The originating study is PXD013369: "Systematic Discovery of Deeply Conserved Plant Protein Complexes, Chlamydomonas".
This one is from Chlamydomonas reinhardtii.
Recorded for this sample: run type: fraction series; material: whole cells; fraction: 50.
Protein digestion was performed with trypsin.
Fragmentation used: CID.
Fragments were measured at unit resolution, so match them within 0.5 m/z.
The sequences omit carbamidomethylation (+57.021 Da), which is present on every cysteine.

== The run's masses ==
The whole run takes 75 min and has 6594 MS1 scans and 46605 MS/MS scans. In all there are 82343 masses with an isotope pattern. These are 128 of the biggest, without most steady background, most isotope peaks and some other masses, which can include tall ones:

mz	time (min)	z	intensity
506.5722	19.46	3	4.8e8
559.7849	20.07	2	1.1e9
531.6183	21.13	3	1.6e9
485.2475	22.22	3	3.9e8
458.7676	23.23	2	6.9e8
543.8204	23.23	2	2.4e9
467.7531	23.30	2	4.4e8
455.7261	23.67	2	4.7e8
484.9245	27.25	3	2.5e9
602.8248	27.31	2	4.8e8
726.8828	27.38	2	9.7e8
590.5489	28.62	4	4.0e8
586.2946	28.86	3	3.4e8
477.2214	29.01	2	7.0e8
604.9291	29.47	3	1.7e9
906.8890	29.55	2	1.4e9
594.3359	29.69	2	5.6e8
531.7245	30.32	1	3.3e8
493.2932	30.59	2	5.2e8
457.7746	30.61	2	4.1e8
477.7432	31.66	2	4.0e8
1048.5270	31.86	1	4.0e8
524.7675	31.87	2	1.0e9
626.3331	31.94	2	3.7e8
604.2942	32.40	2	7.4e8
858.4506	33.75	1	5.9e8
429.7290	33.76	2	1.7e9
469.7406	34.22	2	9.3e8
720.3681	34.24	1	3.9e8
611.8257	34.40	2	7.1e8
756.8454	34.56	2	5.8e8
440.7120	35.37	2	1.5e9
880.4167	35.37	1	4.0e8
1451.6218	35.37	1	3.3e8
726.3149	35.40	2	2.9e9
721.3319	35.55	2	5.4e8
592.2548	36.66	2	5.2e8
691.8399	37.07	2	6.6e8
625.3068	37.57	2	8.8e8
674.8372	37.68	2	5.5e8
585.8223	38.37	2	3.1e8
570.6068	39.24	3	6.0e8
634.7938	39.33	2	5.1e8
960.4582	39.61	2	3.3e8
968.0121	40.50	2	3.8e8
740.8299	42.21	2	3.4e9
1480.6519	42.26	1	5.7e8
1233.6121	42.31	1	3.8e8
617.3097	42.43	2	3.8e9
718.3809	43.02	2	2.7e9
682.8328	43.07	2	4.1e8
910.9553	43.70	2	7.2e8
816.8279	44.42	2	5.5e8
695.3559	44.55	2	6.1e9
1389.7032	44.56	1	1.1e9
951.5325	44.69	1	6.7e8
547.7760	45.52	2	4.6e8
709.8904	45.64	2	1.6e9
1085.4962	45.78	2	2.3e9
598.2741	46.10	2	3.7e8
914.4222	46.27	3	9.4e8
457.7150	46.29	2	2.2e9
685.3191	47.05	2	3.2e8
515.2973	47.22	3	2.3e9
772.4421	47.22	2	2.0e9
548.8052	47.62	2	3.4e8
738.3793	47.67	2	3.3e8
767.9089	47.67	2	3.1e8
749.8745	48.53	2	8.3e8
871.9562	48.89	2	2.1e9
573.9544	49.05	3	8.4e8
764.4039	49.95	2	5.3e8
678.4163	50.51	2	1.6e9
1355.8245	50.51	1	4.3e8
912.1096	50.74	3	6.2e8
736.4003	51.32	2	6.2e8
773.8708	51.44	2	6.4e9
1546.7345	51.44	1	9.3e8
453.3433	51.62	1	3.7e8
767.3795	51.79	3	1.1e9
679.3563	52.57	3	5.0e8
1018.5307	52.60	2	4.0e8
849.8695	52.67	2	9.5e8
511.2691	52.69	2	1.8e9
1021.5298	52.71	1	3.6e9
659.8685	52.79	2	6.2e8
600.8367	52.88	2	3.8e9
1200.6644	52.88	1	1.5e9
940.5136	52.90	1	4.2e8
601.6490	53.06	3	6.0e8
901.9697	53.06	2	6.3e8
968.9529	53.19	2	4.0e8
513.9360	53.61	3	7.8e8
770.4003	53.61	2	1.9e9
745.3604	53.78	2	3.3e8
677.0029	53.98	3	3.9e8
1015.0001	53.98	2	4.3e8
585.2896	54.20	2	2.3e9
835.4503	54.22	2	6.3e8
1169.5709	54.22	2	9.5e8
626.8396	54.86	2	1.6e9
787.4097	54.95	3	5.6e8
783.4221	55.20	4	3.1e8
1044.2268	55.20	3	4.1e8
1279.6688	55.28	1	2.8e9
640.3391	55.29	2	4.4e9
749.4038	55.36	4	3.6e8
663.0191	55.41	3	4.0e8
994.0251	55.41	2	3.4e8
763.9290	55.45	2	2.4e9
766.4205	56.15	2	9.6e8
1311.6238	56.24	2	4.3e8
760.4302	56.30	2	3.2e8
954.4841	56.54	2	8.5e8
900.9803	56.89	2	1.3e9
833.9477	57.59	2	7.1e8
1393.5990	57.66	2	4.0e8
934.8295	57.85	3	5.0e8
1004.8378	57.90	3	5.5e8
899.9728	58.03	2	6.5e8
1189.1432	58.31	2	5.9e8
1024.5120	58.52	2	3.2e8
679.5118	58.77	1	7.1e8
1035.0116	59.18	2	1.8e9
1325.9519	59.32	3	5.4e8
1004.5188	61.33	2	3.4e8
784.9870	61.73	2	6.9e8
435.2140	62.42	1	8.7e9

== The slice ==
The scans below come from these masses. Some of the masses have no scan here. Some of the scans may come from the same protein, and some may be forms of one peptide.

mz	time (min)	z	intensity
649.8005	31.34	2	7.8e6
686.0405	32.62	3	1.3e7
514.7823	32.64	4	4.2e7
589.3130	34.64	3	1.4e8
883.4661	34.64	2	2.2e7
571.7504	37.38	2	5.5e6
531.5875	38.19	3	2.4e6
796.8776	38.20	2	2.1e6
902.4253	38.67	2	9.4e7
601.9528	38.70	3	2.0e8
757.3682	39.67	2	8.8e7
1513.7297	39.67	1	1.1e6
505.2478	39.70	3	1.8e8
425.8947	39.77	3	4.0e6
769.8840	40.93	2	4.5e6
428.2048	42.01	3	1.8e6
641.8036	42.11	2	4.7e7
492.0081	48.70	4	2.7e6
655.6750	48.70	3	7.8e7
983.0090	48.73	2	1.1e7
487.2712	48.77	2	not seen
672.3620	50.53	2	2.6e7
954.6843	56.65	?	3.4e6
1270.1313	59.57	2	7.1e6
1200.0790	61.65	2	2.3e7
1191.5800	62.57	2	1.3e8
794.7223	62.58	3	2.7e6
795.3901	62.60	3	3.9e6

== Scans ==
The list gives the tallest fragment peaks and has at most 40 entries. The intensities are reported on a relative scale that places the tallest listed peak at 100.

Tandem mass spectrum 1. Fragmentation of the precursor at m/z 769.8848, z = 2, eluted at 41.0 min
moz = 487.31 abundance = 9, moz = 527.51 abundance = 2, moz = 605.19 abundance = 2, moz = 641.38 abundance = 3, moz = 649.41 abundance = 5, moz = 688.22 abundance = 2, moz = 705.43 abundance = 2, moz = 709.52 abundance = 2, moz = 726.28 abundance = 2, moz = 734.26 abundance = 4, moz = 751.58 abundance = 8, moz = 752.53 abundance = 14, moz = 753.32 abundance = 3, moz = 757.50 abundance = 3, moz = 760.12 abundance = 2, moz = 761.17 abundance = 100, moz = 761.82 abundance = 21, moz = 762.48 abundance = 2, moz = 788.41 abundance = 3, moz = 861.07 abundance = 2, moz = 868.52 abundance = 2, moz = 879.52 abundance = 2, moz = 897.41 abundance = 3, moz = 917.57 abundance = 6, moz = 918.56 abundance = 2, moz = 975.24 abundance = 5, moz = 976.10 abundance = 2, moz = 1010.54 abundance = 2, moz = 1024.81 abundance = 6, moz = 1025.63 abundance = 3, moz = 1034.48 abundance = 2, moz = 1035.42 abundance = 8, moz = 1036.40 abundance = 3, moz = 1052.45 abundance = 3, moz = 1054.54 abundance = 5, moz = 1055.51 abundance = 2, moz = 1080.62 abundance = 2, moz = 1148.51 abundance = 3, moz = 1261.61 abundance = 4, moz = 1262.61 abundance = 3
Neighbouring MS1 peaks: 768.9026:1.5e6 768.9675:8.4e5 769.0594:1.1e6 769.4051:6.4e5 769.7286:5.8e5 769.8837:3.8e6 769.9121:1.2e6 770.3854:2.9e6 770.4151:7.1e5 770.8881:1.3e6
Fragment ions: y4 487.31; y6 +WD 788.41; y7 +E 917.57; y8 +H 1054.54; y10++ +VQ 641.38; b8 1052.45; b5-NH3 605.19; b6-NH3 734.26; b8-H2O 1034.48; b8-NH3 1035.42; b9-NH3 1148.51; b10-NH3 1261.61; prec-H2O++ 761.17; prec-NH3++ 761.82; y7 isotope 918.56; b8-NH3 isotope 1036.40; y8 isotope 1055.51; b10-NH3 isotope 1262.61
Best candidate: QEVQHEWDLLNK
Confidence in the match: 99%

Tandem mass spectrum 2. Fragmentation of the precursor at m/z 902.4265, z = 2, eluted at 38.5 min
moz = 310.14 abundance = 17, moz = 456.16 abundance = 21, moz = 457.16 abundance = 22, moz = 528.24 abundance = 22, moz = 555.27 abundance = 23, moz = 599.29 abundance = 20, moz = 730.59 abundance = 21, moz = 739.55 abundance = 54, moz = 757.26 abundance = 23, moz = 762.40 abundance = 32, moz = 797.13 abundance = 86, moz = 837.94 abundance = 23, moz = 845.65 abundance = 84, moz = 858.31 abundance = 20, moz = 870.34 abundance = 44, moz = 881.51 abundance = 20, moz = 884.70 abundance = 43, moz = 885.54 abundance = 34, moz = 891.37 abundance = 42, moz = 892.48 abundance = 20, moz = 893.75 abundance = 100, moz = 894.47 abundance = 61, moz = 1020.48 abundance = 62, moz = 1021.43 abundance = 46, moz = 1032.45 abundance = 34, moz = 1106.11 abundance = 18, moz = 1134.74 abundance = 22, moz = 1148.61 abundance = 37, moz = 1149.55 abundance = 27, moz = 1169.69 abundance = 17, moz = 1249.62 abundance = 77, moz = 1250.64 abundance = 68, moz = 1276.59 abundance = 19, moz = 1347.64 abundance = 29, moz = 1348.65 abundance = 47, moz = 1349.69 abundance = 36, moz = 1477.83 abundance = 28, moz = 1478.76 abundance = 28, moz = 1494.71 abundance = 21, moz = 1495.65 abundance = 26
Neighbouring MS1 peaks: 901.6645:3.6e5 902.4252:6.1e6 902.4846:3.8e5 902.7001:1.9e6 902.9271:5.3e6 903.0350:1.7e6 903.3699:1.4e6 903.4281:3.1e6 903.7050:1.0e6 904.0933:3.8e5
Fragment ions: y4 528.24; y5 +A 599.29; y6 +Y 762.40; y7 +E 891.37; y8 +E 1020.48; y9 +K 1148.61; y10 +T 1249.62; y11 +V 1348.65; y12 +E 1477.83; y12++ 739.55; y13++ +D 797.13; y14++ +P 845.65; b4 456.16; b5 +V 555.27; b11 1276.59; b12 +A 1347.64; b13 +F 1494.71; y12-H2O++ 730.59; y2 or b3-NH3 310.14; y3 or b8++ 457.16; prec-H2O++ 893.75; y7 isotope 892.48; y8 isotope 1021.43; y9 isotope 1149.55; y10 isotope 1250.64; y11 isotope 1349.69; y12 isotope 1478.76
Best candidate: NPDEVTKEEYAAFYK
Confidence in the match: 99%

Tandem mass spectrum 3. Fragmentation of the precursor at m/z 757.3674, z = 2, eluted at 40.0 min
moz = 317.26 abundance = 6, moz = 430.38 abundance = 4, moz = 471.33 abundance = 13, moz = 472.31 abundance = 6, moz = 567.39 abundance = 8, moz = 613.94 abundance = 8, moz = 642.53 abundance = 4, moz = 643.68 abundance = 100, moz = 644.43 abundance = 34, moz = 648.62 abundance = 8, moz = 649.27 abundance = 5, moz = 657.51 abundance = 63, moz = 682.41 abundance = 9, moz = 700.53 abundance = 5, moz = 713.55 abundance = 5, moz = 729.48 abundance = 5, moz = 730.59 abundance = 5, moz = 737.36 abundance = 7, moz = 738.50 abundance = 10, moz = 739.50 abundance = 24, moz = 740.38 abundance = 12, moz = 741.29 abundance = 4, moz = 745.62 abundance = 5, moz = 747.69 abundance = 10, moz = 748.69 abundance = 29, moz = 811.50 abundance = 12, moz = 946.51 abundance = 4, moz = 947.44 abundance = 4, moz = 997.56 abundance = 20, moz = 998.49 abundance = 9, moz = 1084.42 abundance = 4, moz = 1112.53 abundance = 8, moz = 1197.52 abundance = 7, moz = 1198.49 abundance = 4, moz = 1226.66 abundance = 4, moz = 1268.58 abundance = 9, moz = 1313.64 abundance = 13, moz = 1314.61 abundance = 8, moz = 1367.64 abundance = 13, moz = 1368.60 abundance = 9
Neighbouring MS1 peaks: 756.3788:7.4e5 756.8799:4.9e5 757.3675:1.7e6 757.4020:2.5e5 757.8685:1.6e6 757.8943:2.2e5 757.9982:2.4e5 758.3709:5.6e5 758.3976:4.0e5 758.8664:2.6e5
Fragment ions: y3 +AVK 317.26; y4 +L 430.38; y5 +H 567.39; y6 +D 682.41; y7 +E 811.50; y8 +W 997.56; y9 +D 1112.53; y10 +N 1226.66; y10++ 613.94; y11 +S 1313.64; y11++ 657.51; b8 947.44; b9 +H 1084.42; b10 +L 1197.52; b11 +A 1268.58; b12 +V 1367.64; y11-H2O++ 648.62; prec-H2O++ 748.69; y8 isotope 998.49; b10 isotope 1198.49; y11 isotope 1314.61; b12 isotope 1368.60
Best candidate: SISNDWEDHLAVK
Confidence in the match: 99%

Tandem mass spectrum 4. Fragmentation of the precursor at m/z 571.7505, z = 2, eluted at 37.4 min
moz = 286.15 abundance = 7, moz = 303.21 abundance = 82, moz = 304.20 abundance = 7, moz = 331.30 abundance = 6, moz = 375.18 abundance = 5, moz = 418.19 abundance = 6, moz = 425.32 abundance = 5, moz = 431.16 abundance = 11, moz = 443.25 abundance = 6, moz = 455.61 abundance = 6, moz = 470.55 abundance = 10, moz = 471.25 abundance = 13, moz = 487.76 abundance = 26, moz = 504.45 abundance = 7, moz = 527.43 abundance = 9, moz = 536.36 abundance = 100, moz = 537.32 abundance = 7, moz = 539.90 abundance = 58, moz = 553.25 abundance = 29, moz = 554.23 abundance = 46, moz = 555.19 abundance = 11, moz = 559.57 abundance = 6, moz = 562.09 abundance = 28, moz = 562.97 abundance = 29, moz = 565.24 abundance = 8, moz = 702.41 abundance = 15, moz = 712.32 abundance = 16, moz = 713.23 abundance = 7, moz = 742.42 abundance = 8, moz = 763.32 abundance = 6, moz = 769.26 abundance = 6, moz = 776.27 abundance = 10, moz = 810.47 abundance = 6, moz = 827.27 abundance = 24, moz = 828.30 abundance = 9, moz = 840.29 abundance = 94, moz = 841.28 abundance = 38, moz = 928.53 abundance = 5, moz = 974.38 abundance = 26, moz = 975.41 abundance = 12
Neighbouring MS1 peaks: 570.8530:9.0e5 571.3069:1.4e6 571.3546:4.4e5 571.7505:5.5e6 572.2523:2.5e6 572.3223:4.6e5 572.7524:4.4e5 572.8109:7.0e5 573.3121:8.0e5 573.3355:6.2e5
Fragment ions: y2 +QR 303.21; y3 +D 418.19; y4 +F 565.24; y5 +M(+15.99) 712.32; y6 +D 827.27; y7 +F 974.38; y7++ 487.76; y8++ +P 536.36; b4 431.16; b7 +M(+15.99)FD 840.29; y2-NH3 286.15; y8-H2O++ 527.43; prec-H2O++ 562.97; y5 isotope 713.23; y6 isotope 828.30; b7 isotope 841.28; y7 isotope 975.41
Best candidate: APFDM(+15.99)FDQR
Confidence in the match: 99%

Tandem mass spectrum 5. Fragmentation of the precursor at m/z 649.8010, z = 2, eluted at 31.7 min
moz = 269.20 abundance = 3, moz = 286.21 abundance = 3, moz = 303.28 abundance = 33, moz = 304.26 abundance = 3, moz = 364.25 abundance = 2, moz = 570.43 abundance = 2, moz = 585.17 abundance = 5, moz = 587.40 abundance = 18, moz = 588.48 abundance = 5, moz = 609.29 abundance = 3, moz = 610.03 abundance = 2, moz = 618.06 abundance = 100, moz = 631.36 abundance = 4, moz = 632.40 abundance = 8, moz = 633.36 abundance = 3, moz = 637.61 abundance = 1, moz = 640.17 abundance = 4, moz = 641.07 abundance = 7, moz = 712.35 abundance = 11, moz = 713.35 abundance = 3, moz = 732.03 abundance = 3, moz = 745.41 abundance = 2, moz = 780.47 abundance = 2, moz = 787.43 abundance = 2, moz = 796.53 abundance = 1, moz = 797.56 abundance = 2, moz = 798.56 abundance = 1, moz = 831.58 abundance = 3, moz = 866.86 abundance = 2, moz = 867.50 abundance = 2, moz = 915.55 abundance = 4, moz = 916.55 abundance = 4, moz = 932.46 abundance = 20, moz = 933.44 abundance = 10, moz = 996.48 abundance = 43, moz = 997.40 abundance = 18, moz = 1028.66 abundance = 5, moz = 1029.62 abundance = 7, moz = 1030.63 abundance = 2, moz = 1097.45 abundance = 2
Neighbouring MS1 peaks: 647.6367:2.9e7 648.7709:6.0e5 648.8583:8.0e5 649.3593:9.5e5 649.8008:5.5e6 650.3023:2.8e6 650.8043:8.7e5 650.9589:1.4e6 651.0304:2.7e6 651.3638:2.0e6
Against scan 4, this peptide measures about 156.10 Da heavier. The peaks in common include scan 4's y2 and y5. Shifted by that mass: scan 4's b4 to 587.40 (b5 here), b7 to 996.48 (b8 here).
Fragment ions: y2 +QR 303.28; y5 +M(+15.99)FD 712.35; b5 587.40; b8 +M(+15.99)FD 996.48; y2-NH3 286.21; prec-H2O++ 641.07; b5 isotope 588.48; y5 isotope 713.35; b8 isotope 997.40
Best candidate: RAPFDM(+15.99)FDQR
Confidence in the match: 60%

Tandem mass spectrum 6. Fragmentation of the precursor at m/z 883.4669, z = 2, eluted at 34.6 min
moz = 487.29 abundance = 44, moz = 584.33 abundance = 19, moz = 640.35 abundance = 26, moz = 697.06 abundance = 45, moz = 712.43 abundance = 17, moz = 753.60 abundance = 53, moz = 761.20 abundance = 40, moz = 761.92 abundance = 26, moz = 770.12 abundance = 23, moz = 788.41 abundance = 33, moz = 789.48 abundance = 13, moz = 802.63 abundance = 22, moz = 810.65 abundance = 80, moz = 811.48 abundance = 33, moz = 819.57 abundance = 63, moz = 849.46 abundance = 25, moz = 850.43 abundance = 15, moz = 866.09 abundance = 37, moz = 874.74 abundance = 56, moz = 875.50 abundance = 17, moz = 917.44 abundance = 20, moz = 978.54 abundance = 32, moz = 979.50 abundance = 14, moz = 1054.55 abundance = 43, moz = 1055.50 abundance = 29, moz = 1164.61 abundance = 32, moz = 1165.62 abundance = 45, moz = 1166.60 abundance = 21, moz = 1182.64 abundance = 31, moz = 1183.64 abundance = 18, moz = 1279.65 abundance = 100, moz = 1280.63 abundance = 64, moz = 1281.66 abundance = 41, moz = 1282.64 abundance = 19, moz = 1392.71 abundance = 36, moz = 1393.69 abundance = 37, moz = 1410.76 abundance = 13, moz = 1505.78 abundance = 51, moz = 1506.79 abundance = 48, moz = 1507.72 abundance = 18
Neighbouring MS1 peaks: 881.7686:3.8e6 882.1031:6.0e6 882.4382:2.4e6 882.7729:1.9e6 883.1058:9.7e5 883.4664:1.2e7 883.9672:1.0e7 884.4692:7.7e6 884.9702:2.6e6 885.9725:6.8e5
Compared with scan 1, the neutral mass is about 227.16 Da heavier. The peaks in common include scan 1's y4, y6, y7 and y8. Moved by the same mass: scan 1's b8 to 1279.65 (b10 here).
Fragment ions: y4 487.29; y6 +WD 788.41; y7 +E 917.44; y8 +H 1054.55; y9 +Q 1182.64; y10 +V 1281.66; y11 +E 1410.76; y12++ +Q 770.12; y13++ +V 819.57; b5 584.33; b6 +Q 712.43; b7 +H 849.46; b8 +E 978.54; b9 +W 1164.61; b10 +D 1279.65; b10++ 640.35; b11 +L 1392.71; b12 +L 1505.78; b12++ 753.60; b11++ or y11-H2O++ 697.06; b13++ or y13-H2O++ 810.65; prec-H2O++ 874.74; y6 isotope 789.48; b7 isotope 850.43; b8 isotope 979.50; y8 isotope 1055.50; y9 isotope 1183.64; b10 isotope 1280.63; y10 isotope 1282.64; b12 isotope 1506.79
Best candidate: KVQEVQHEWDLLNK
Confidence in the match: 99%

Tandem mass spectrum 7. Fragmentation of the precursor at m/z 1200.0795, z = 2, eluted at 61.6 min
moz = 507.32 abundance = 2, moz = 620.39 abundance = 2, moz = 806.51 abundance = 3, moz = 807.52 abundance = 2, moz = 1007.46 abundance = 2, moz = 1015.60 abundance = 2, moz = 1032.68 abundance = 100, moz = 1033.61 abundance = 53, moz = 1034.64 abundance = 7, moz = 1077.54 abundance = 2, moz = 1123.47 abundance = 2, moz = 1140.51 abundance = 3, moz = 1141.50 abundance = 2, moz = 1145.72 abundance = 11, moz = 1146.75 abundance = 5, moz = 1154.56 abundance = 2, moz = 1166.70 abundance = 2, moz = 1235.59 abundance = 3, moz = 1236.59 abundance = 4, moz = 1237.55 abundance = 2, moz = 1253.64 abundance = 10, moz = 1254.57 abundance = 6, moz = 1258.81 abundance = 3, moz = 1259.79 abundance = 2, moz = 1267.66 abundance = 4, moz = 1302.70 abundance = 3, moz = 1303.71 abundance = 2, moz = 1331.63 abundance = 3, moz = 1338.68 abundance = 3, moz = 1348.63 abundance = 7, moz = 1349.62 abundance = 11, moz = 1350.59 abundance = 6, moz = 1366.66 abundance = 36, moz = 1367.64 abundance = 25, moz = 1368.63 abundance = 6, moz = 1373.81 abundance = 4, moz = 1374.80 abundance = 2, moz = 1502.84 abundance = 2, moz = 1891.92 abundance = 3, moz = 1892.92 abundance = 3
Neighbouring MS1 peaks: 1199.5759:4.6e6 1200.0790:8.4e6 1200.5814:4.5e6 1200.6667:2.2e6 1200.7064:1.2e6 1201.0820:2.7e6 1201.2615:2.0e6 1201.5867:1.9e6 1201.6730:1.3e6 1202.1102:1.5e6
Fragment ions: y5 620.39; y6 +W 806.51; y8 +PE 1032.68; y9 +I 1145.72; y10 +L 1258.81; y11 +D 1373.81; y12 +E 1502.84; b9 1140.51; b10 +L 1253.64; b11 +I 1366.66; y8-NH3 1015.60; b8-H2O 1007.46; b9-NH3 1123.47; b10-H2O 1235.59; b10-NH3 1236.59; b11-H2O 1348.63; b11-NH3 1349.62; a11 1338.68; y6 isotope 807.52; y8 isotope 1033.61; b9 isotope 1141.50; y9 isotope 1146.75; b10-NH3 isotope 1237.55; b10 isotope 1254.57; y10 isotope 1259.79; b11-NH3 isotope 1350.59; b11 isotope 1367.64; y11 isotope 1374.80
Best candidate: VFIM(+15.99)DNCEDLIPEWLNFVK selected as M+1
Confidence in the match: 98%

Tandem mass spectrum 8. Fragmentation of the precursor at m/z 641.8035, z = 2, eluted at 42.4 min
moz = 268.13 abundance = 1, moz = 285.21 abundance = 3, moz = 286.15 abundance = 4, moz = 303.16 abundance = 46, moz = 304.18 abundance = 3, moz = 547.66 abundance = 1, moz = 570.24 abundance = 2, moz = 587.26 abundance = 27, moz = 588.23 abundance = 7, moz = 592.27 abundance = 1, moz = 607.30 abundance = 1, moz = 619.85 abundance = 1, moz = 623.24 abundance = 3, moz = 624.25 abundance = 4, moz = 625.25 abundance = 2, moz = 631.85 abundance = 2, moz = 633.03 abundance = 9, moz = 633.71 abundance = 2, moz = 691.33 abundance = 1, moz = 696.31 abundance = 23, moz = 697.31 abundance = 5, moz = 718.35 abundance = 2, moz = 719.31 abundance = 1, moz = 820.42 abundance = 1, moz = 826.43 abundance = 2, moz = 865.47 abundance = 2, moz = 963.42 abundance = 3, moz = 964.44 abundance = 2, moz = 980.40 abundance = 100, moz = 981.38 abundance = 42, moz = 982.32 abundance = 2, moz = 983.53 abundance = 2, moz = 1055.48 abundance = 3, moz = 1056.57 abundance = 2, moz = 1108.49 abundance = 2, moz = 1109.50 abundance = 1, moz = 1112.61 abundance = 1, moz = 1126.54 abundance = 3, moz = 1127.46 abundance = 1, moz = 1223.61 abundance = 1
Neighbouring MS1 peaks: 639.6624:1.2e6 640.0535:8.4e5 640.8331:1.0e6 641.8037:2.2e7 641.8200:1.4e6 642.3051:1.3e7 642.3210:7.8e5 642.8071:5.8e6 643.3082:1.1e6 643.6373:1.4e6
Fragment ions: y2 +QR 303.16; y5 +MFD 696.31; y8 +PFD 1055.48; y9 +A 1126.54; b5 587.26; b6 +M 718.35; b8 +FD 980.40; y2-H2O 285.21; y2-NH3 286.15; b5-NH3 570.24; b8-NH3 963.42; prec-H2O++ 633.03; b5 isotope 588.23; y5 isotope 697.31; b6 isotope 719.31; b8-NH3 isotope 964.44; b8 isotope 981.38; y8 isotope 1056.57; y9 isotope 1127.46
Best candidate: RAPFDMFDQR
Confidence in the match: 99%

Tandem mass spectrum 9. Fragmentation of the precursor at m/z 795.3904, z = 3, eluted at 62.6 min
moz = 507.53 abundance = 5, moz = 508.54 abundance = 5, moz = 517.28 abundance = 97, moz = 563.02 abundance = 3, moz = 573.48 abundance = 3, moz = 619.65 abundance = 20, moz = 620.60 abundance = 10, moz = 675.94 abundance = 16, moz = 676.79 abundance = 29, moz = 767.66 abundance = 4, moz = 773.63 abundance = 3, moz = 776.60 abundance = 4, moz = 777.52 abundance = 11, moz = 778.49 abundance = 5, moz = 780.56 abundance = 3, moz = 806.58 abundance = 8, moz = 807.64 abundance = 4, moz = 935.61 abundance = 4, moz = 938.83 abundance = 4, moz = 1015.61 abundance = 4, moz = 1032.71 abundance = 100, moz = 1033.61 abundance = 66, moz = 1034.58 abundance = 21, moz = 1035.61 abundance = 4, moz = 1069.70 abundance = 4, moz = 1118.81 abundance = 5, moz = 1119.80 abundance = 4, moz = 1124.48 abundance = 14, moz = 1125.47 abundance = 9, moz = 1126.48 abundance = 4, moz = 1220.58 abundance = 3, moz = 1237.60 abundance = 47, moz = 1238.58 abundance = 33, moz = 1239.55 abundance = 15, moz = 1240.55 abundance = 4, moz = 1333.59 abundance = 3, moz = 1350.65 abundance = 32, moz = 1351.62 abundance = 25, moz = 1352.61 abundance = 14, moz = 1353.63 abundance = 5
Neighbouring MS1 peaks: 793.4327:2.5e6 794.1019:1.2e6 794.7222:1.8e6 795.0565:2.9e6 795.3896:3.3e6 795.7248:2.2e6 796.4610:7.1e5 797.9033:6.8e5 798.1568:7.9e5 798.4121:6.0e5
Fragment ions: y4 507.53; y6 +WL 806.58; y7 +E 935.61; y8 +P 1032.71; y8++ 517.28; y9++ +I 573.48; b9 1124.48; b9++ 563.02; b10 +L 1237.60; b10++ 619.65; b11 +I 1350.65; b11++ 675.94; b15++ 938.83; b18++ +NFV 1118.81; y8-NH3 1015.61; b10-NH3 1220.58; y6 isotope 807.64; y8 isotope 1033.61; b9 isotope 1125.47; b10 isotope 1238.58; b11 isotope 1351.62
Best candidate: VFIMDNCEDLIPEWLNFVK selected as M+2
Confidence in the match: 85%

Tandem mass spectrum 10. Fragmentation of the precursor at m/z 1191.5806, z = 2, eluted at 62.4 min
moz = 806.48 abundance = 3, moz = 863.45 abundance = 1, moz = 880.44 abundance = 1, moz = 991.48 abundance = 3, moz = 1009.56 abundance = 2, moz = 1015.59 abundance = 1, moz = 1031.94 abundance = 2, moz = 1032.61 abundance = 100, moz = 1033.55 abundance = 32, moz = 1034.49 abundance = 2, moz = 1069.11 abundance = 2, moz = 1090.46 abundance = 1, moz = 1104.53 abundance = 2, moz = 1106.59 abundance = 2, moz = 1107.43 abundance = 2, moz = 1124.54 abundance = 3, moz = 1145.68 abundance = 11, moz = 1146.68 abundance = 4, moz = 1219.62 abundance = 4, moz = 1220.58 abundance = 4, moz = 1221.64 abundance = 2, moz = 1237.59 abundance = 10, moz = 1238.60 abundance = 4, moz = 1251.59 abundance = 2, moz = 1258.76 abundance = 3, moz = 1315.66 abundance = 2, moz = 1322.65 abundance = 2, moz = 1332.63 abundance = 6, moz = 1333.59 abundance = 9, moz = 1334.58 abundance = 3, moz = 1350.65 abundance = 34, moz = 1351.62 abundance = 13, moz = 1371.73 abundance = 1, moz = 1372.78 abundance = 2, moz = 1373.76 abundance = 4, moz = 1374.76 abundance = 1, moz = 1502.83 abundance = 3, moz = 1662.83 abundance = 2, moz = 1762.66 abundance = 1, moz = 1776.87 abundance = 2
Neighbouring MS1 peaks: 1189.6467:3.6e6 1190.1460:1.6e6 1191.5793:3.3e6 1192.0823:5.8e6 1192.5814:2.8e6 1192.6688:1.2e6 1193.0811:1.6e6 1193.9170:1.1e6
Fragment ions: y6 806.48; y8 +PE 1032.61; y9 +I 1145.68; y10 +L 1258.76; y11 +D 1373.76; y12 +E 1502.83; y13 +C 1662.83; y14 +N 1776.87; b7 880.44; b9 +ED 1124.54; b10 +L 1237.59; b11 +I 1350.65; b8-H2O 991.48; b9-NH3 1107.43; b10-H2O 1219.62; b11-H2O 1332.63; b11-NH3 1333.59; a11 1322.65; y8 isotope 1033.55; y9 isotope 1146.68; b10 isotope 1238.60; b11-NH3 isotope 1334.58; b11 isotope 1351.62; y11 isotope 1374.76
Best candidate: VFIMDNCEDLIPEWLNFVK
Confidence in the match: 99%

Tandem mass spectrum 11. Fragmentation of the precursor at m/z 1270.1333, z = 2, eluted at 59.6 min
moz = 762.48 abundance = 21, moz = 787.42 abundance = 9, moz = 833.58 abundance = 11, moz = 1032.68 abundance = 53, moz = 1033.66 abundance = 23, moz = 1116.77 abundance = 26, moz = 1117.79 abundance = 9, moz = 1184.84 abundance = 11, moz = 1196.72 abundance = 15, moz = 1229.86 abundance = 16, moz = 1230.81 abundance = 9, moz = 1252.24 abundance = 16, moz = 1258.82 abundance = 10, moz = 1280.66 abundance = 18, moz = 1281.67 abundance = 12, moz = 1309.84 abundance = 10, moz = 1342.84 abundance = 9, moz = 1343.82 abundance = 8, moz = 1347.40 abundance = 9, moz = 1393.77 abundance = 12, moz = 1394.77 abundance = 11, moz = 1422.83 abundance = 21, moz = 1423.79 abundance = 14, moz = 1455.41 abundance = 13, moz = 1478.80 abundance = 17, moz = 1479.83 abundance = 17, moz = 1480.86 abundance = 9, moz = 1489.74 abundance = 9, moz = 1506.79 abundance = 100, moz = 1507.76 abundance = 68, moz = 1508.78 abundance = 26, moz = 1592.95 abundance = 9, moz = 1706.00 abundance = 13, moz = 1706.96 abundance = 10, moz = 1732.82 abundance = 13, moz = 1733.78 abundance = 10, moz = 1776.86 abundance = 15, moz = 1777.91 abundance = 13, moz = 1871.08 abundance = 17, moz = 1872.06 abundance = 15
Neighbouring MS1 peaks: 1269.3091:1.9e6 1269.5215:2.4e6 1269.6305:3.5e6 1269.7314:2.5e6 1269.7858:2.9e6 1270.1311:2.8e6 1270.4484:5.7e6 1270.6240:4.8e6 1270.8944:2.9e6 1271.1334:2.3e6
Fragment ions: y8 1032.68; y10 +LI 1258.82; y14 1776.86; b6 762.48; b10 1280.66; b11 +L 1393.77; b12 +I 1506.79; b14 +PE 1732.82; b19++ 1196.72; b12-NH3 1489.74; a12 1478.80; y8 isotope 1033.66; b10 isotope 1281.67; b11 isotope 1394.77; b12 isotope 1507.76; b14 isotope 1733.78; y14 isotope 1777.91
Best candidate: RVFIMDNCEDLIPEWLNFVK selected as M+1
Confidence in the match: 90%

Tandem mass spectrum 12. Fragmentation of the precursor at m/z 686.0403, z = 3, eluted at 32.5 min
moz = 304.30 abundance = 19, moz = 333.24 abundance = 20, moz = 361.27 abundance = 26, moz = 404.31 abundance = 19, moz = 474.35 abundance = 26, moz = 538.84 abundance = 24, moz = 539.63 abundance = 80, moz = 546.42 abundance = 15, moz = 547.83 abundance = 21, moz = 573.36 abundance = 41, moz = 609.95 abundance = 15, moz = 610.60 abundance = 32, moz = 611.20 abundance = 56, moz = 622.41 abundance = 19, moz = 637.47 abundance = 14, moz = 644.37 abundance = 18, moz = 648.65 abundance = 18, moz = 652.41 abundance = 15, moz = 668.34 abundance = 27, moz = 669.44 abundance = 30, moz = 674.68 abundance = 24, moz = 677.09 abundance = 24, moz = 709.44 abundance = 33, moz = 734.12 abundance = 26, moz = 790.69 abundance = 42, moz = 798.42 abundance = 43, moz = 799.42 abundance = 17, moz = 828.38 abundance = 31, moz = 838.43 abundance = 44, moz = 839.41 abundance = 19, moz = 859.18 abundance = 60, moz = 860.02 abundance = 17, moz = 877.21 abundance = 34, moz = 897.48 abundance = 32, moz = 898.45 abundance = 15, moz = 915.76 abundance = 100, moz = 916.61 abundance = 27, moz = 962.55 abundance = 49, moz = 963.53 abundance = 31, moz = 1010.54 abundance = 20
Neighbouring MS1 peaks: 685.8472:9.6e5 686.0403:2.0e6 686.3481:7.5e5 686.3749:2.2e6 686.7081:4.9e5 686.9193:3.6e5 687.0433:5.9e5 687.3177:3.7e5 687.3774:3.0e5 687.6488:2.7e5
Fragment ions: y2 +ER 304.30; y4 +LE 546.42; y5 +Y 709.44; y6 +E 838.43; y8++ +QK 547.83; y11++ +KED 734.12; y12++ +L 790.69; y13++ +H 859.18; y13+++ 573.36; y14++ +L 915.76; y15+++ +I 648.65; b8 962.55; b10++ +QK 609.95; b11++ +E 674.68; b14++ +YLE 877.21; y8-H2O++ 538.84; y6 isotope 839.41; b8 isotope 963.53
Best candidate: IILHLKEDQKEYLEER
Confidence in the match: 99%

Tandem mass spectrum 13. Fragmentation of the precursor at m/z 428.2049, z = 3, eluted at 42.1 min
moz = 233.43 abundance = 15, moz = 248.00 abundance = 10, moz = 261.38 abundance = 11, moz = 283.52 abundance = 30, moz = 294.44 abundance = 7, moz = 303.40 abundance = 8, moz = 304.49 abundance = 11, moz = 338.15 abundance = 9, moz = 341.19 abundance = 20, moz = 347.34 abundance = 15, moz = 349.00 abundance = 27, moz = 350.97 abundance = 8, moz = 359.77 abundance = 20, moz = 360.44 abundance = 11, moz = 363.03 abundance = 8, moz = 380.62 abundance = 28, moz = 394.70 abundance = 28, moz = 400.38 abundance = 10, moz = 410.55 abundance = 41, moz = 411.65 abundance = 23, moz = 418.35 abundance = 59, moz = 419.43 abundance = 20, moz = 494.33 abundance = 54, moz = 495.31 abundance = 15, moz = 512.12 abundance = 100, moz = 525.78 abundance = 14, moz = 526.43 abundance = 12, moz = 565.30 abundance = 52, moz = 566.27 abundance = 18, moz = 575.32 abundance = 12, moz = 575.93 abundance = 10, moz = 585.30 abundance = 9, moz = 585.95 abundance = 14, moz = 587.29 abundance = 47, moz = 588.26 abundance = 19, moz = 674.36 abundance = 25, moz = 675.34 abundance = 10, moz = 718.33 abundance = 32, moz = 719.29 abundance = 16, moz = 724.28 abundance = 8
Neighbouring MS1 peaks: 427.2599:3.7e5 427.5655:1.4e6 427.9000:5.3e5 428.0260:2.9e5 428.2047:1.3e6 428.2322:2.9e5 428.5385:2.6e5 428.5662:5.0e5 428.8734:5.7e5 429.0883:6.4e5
Fragment ions: y3 +DQR 418.35; y4 +F 565.30; y5++ +M 349.00; b5 587.29; b5++ 294.44; b6 +M 718.33; b6++ 359.77; y3 isotope 419.43; y4 isotope 566.27; b5 isotope 588.26; b6 isotope 719.29
Best candidate: RAPFDMFDQR
Confidence in the match: 90%

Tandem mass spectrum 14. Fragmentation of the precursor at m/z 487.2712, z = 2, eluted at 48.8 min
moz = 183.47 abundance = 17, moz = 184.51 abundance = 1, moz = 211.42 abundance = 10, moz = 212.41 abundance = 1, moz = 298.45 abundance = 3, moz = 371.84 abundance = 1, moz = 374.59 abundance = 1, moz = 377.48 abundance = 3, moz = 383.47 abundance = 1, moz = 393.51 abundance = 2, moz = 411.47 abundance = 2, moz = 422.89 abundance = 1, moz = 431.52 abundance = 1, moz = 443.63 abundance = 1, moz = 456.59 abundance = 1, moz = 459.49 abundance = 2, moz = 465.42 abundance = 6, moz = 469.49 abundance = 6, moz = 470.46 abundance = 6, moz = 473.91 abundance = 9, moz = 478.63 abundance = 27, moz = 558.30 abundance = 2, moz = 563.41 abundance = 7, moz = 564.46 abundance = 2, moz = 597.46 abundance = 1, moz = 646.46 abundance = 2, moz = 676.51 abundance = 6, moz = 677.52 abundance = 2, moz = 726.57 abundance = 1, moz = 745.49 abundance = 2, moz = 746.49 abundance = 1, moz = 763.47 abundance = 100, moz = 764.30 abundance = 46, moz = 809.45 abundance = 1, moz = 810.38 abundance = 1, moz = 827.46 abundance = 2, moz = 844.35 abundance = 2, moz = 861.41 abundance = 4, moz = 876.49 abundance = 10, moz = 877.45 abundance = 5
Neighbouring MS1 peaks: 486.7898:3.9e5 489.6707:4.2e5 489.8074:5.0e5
Fragment ions: y3 +TEK 377.48; y4 +W 563.41; y5 +L 676.51; y6 +S 763.47; y7 +I 876.49; b2 +PI 211.42; b3 +S 298.45; y6-H2O 745.49; b4-H2O 393.51; a2 183.47; prec-H2O++ 478.63; y4 isotope 564.46; y5 isotope 677.52; y6 isotope 764.30; y7 isotope 877.45
Best candidate: PISLWTEK
Confidence in the match: 99%

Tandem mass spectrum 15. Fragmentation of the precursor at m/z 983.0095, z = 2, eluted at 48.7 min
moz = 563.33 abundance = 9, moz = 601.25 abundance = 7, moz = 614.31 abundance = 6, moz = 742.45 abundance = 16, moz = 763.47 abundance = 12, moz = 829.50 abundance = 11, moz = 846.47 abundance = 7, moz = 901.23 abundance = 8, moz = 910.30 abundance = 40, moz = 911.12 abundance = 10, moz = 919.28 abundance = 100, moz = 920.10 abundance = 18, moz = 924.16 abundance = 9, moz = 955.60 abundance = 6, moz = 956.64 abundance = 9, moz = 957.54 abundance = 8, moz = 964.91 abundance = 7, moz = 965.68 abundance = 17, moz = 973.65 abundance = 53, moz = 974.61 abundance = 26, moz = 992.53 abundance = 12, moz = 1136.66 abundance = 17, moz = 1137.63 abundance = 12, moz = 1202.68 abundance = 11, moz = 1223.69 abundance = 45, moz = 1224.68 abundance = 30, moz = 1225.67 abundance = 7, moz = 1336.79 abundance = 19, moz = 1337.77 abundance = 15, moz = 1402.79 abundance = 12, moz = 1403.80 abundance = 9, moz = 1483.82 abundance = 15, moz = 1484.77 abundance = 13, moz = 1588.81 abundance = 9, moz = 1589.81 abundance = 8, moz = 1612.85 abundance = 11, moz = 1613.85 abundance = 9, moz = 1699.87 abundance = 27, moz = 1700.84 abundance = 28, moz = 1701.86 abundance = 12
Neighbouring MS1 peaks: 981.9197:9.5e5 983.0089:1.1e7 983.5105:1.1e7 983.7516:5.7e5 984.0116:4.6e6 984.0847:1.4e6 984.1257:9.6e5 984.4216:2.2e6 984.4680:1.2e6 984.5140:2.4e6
Against scan 14, this peptide measures about 991.48 Da heavier. Shared peaks include that scan's y4 and y6. Shifted by that mass: scan 14's b2 to 1202.68 (b10 here).
Fragment ions: y4 563.33; y6 +SL 763.47; y8 +PI 973.65; y9 +Y 1136.66; y10 +S 1223.69; y11 +I 1336.79; y12 +F 1483.82; y13 +E 1612.85; y14 +S 1699.87; y15++ +H 919.28; b6 742.45; b7 +S 829.50; b8 +Y 992.53; b10 +PI 1202.68; b12 +SL 1402.79; b13 +W 1588.81; y8-H2O 955.60; y8-NH3 956.64; a5 601.25; b15++ or y15-H2O++ 910.30; y8 isotope 974.61; y9 isotope 1137.63; y10 isotope 1224.68; y11 isotope 1337.77; b12 isotope 1403.80; y12 isotope 1484.77; b13 isotope 1589.81; y13 isotope 1613.85; y14 isotope 1700.84
Best candidate: KHSEFISYPISLWTEK
Confidence in the match: 99%

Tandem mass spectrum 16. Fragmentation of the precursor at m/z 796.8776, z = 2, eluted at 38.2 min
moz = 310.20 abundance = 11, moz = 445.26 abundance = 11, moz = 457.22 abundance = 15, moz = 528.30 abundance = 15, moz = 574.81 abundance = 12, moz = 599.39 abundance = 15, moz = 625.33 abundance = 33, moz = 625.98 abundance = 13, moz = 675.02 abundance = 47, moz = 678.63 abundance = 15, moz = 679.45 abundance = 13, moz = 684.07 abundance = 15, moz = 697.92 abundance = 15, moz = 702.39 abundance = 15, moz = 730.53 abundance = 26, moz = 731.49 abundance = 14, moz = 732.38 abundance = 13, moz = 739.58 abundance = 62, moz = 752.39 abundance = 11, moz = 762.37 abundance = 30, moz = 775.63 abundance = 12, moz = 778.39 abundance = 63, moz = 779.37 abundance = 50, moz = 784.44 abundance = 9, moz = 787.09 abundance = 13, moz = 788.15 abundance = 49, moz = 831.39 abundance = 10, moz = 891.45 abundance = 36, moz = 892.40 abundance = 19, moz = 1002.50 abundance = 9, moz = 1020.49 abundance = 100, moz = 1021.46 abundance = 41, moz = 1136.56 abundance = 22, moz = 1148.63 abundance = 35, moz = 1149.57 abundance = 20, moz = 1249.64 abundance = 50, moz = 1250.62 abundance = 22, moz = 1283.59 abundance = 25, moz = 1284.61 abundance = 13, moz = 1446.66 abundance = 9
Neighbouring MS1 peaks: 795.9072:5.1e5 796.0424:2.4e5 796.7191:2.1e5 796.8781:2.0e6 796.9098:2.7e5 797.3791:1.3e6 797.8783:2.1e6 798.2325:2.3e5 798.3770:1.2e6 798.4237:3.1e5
Relative to scan 2, the neutral mass is about 211.10 Da lighter. Shared peaks include scan 2's y4, y5, y6, y7, y8, y9, y10 and y12++. Shifted by that mass: that scan's b12 to 1136.56 (b10 here), b13 to 1283.59 (b11 here).
Fragment ions: y2 +YK 310.20; y3 +F 457.22; y4 +A 528.30; y5 +A 599.39; y6 +Y 762.37; y7 +E 891.45; y8 +E 1020.49; y9 +K 1148.63; y9++ 574.81; y10 +T 1249.64; y10++ 625.33; y11++ +V 675.02; y12++ +E 739.58; b4 445.26; b6 +KE 702.39; b7 +E 831.39; b10 +YAA 1136.56; b11 +F 1283.59; b12 +Y 1446.66; y8-H2O 1002.50; y12-H2O++ 730.53; prec-H2O++ 788.15; y7 isotope 892.40; y8 isotope 1021.46; y9 isotope 1149.57; y10 isotope 1250.62; b11 isotope 1284.61
Best candidate: DEVTKEEYAAFYK
Confidence in the match: 99%

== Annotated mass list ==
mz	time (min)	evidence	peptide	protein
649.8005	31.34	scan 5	RAPFDM(+15.99)FDQR (uncertain)	Histidine kinase/HSP90-like ATPase domain-containing protein (A8J1U1), if the peptide is right
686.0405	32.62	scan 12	IILHLKEDQKEYLEER	Histidine kinase/HSP90-like ATPase domain-containing protein (A8J1U1)
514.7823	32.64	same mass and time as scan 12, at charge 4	IILHLKEDQKEYLEER	Histidine kinase/HSP90-like ATPase domain-containing protein (A8J1U1)
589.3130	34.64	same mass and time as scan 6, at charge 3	KVQEVQHEWDLLNK	Histidine kinase/HSP90-like ATPase domain-containing protein (A8J1U1)
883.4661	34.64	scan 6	KVQEVQHEWDLLNK	Histidine kinase/HSP90-like ATPase domain-containing protein (A8J1U1)
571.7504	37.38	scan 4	APFDM(+15.99)FDQR	Histidine kinase/HSP90-like ATPase domain-containing protein (A8J1U1)
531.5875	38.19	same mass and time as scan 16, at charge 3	DEVTKEEYAAFYK	Histidine kinase/HSP90-like ATPase domain-containing protein (A8J1U1)
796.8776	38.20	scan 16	DEVTKEEYAAFYK	Histidine kinase/HSP90-like ATPase domain-containing protein (A8J1U1)
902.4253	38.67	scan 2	NPDEVTKEEYAAFYK	Histidine kinase/HSP90-like ATPase domain-containing protein (A8J1U1)
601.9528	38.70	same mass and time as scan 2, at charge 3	NPDEVTKEEYAAFYK	Histidine kinase/HSP90-like ATPase domain-containing protein (A8J1U1)
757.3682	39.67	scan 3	SISNDWEDHLAVK	Histidine kinase/HSP90-like ATPase domain-containing protein (A8J1U1)
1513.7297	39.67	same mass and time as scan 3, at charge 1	SISNDWEDHLAVK	Histidine kinase/HSP90-like ATPase domain-containing protein (A8J1U1)
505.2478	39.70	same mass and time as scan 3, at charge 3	SISNDWEDHLAVK	Histidine kinase/HSP90-like ATPase domain-containing protein (A8J1U1)
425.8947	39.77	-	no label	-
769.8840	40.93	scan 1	QEVQHEWDLLNK	Histidine kinase/HSP90-like ATPase domain-containing protein (A8J1U1)
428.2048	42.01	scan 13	RAPFDMFDQR	Histidine kinase/HSP90-like ATPase domain-containing protein (A8J1U1)
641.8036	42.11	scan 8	RAPFDMFDQR	Histidine kinase/HSP90-like ATPase domain-containing protein (A8J1U1)
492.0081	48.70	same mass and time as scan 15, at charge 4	KHSEFISYPISLWTEK	Histidine kinase/HSP90-like ATPase domain-containing protein (A8J1U1)
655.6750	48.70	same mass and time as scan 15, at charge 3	KHSEFISYPISLWTEK	Histidine kinase/HSP90-like ATPase domain-containing protein (A8J1U1)
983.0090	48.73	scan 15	KHSEFISYPISLWTEK	Histidine kinase/HSP90-like ATPase domain-containing protein (A8J1U1)
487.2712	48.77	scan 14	PISLWTEK	Histidine kinase/HSP90-like ATPase domain-containing protein (A8J1U1)
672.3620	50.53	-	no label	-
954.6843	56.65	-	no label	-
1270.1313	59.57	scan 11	RVFIMDNCEDLIPEWLNFVK selected as M+1	Histidine kinase/HSP90-like ATPase domain-containing protein (A8J1U1)
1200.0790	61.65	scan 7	VFIM(+15.99)DNCEDLIPEWLNFVK selected as M+1	Histidine kinase/HSP90-like ATPase domain-containing protein (A8J1U1)
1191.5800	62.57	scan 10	VFIMDNCEDLIPEWLNFVK	Histidine kinase/HSP90-like ATPase domain-containing protein (A8J1U1)
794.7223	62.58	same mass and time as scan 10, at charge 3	VFIMDNCEDLIPEWLNFVK	Histidine kinase/HSP90-like ATPase domain-containing protein (A8J1U1)
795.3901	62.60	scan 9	VFIMDNCEDLIPEWLNFVK selected as M+2	Histidine kinase/HSP90-like ATPase domain-containing protein (A8J1U1)

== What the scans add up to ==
- Scans 1, 2, 3, 4, 6, 7, 8, 9, 10, 11, 12, 13, 14, 15 and 16: 12 peptides of Histidine kinase/HSP90-like ATPase domain-containing protein (CHLRE_09g386750v5, A8J1U1). These scans cover residues 177-192, 200-215, 252-265, 273-300, 319-328 and 340-359 of its 705 residues. Scan 5 may belong here too.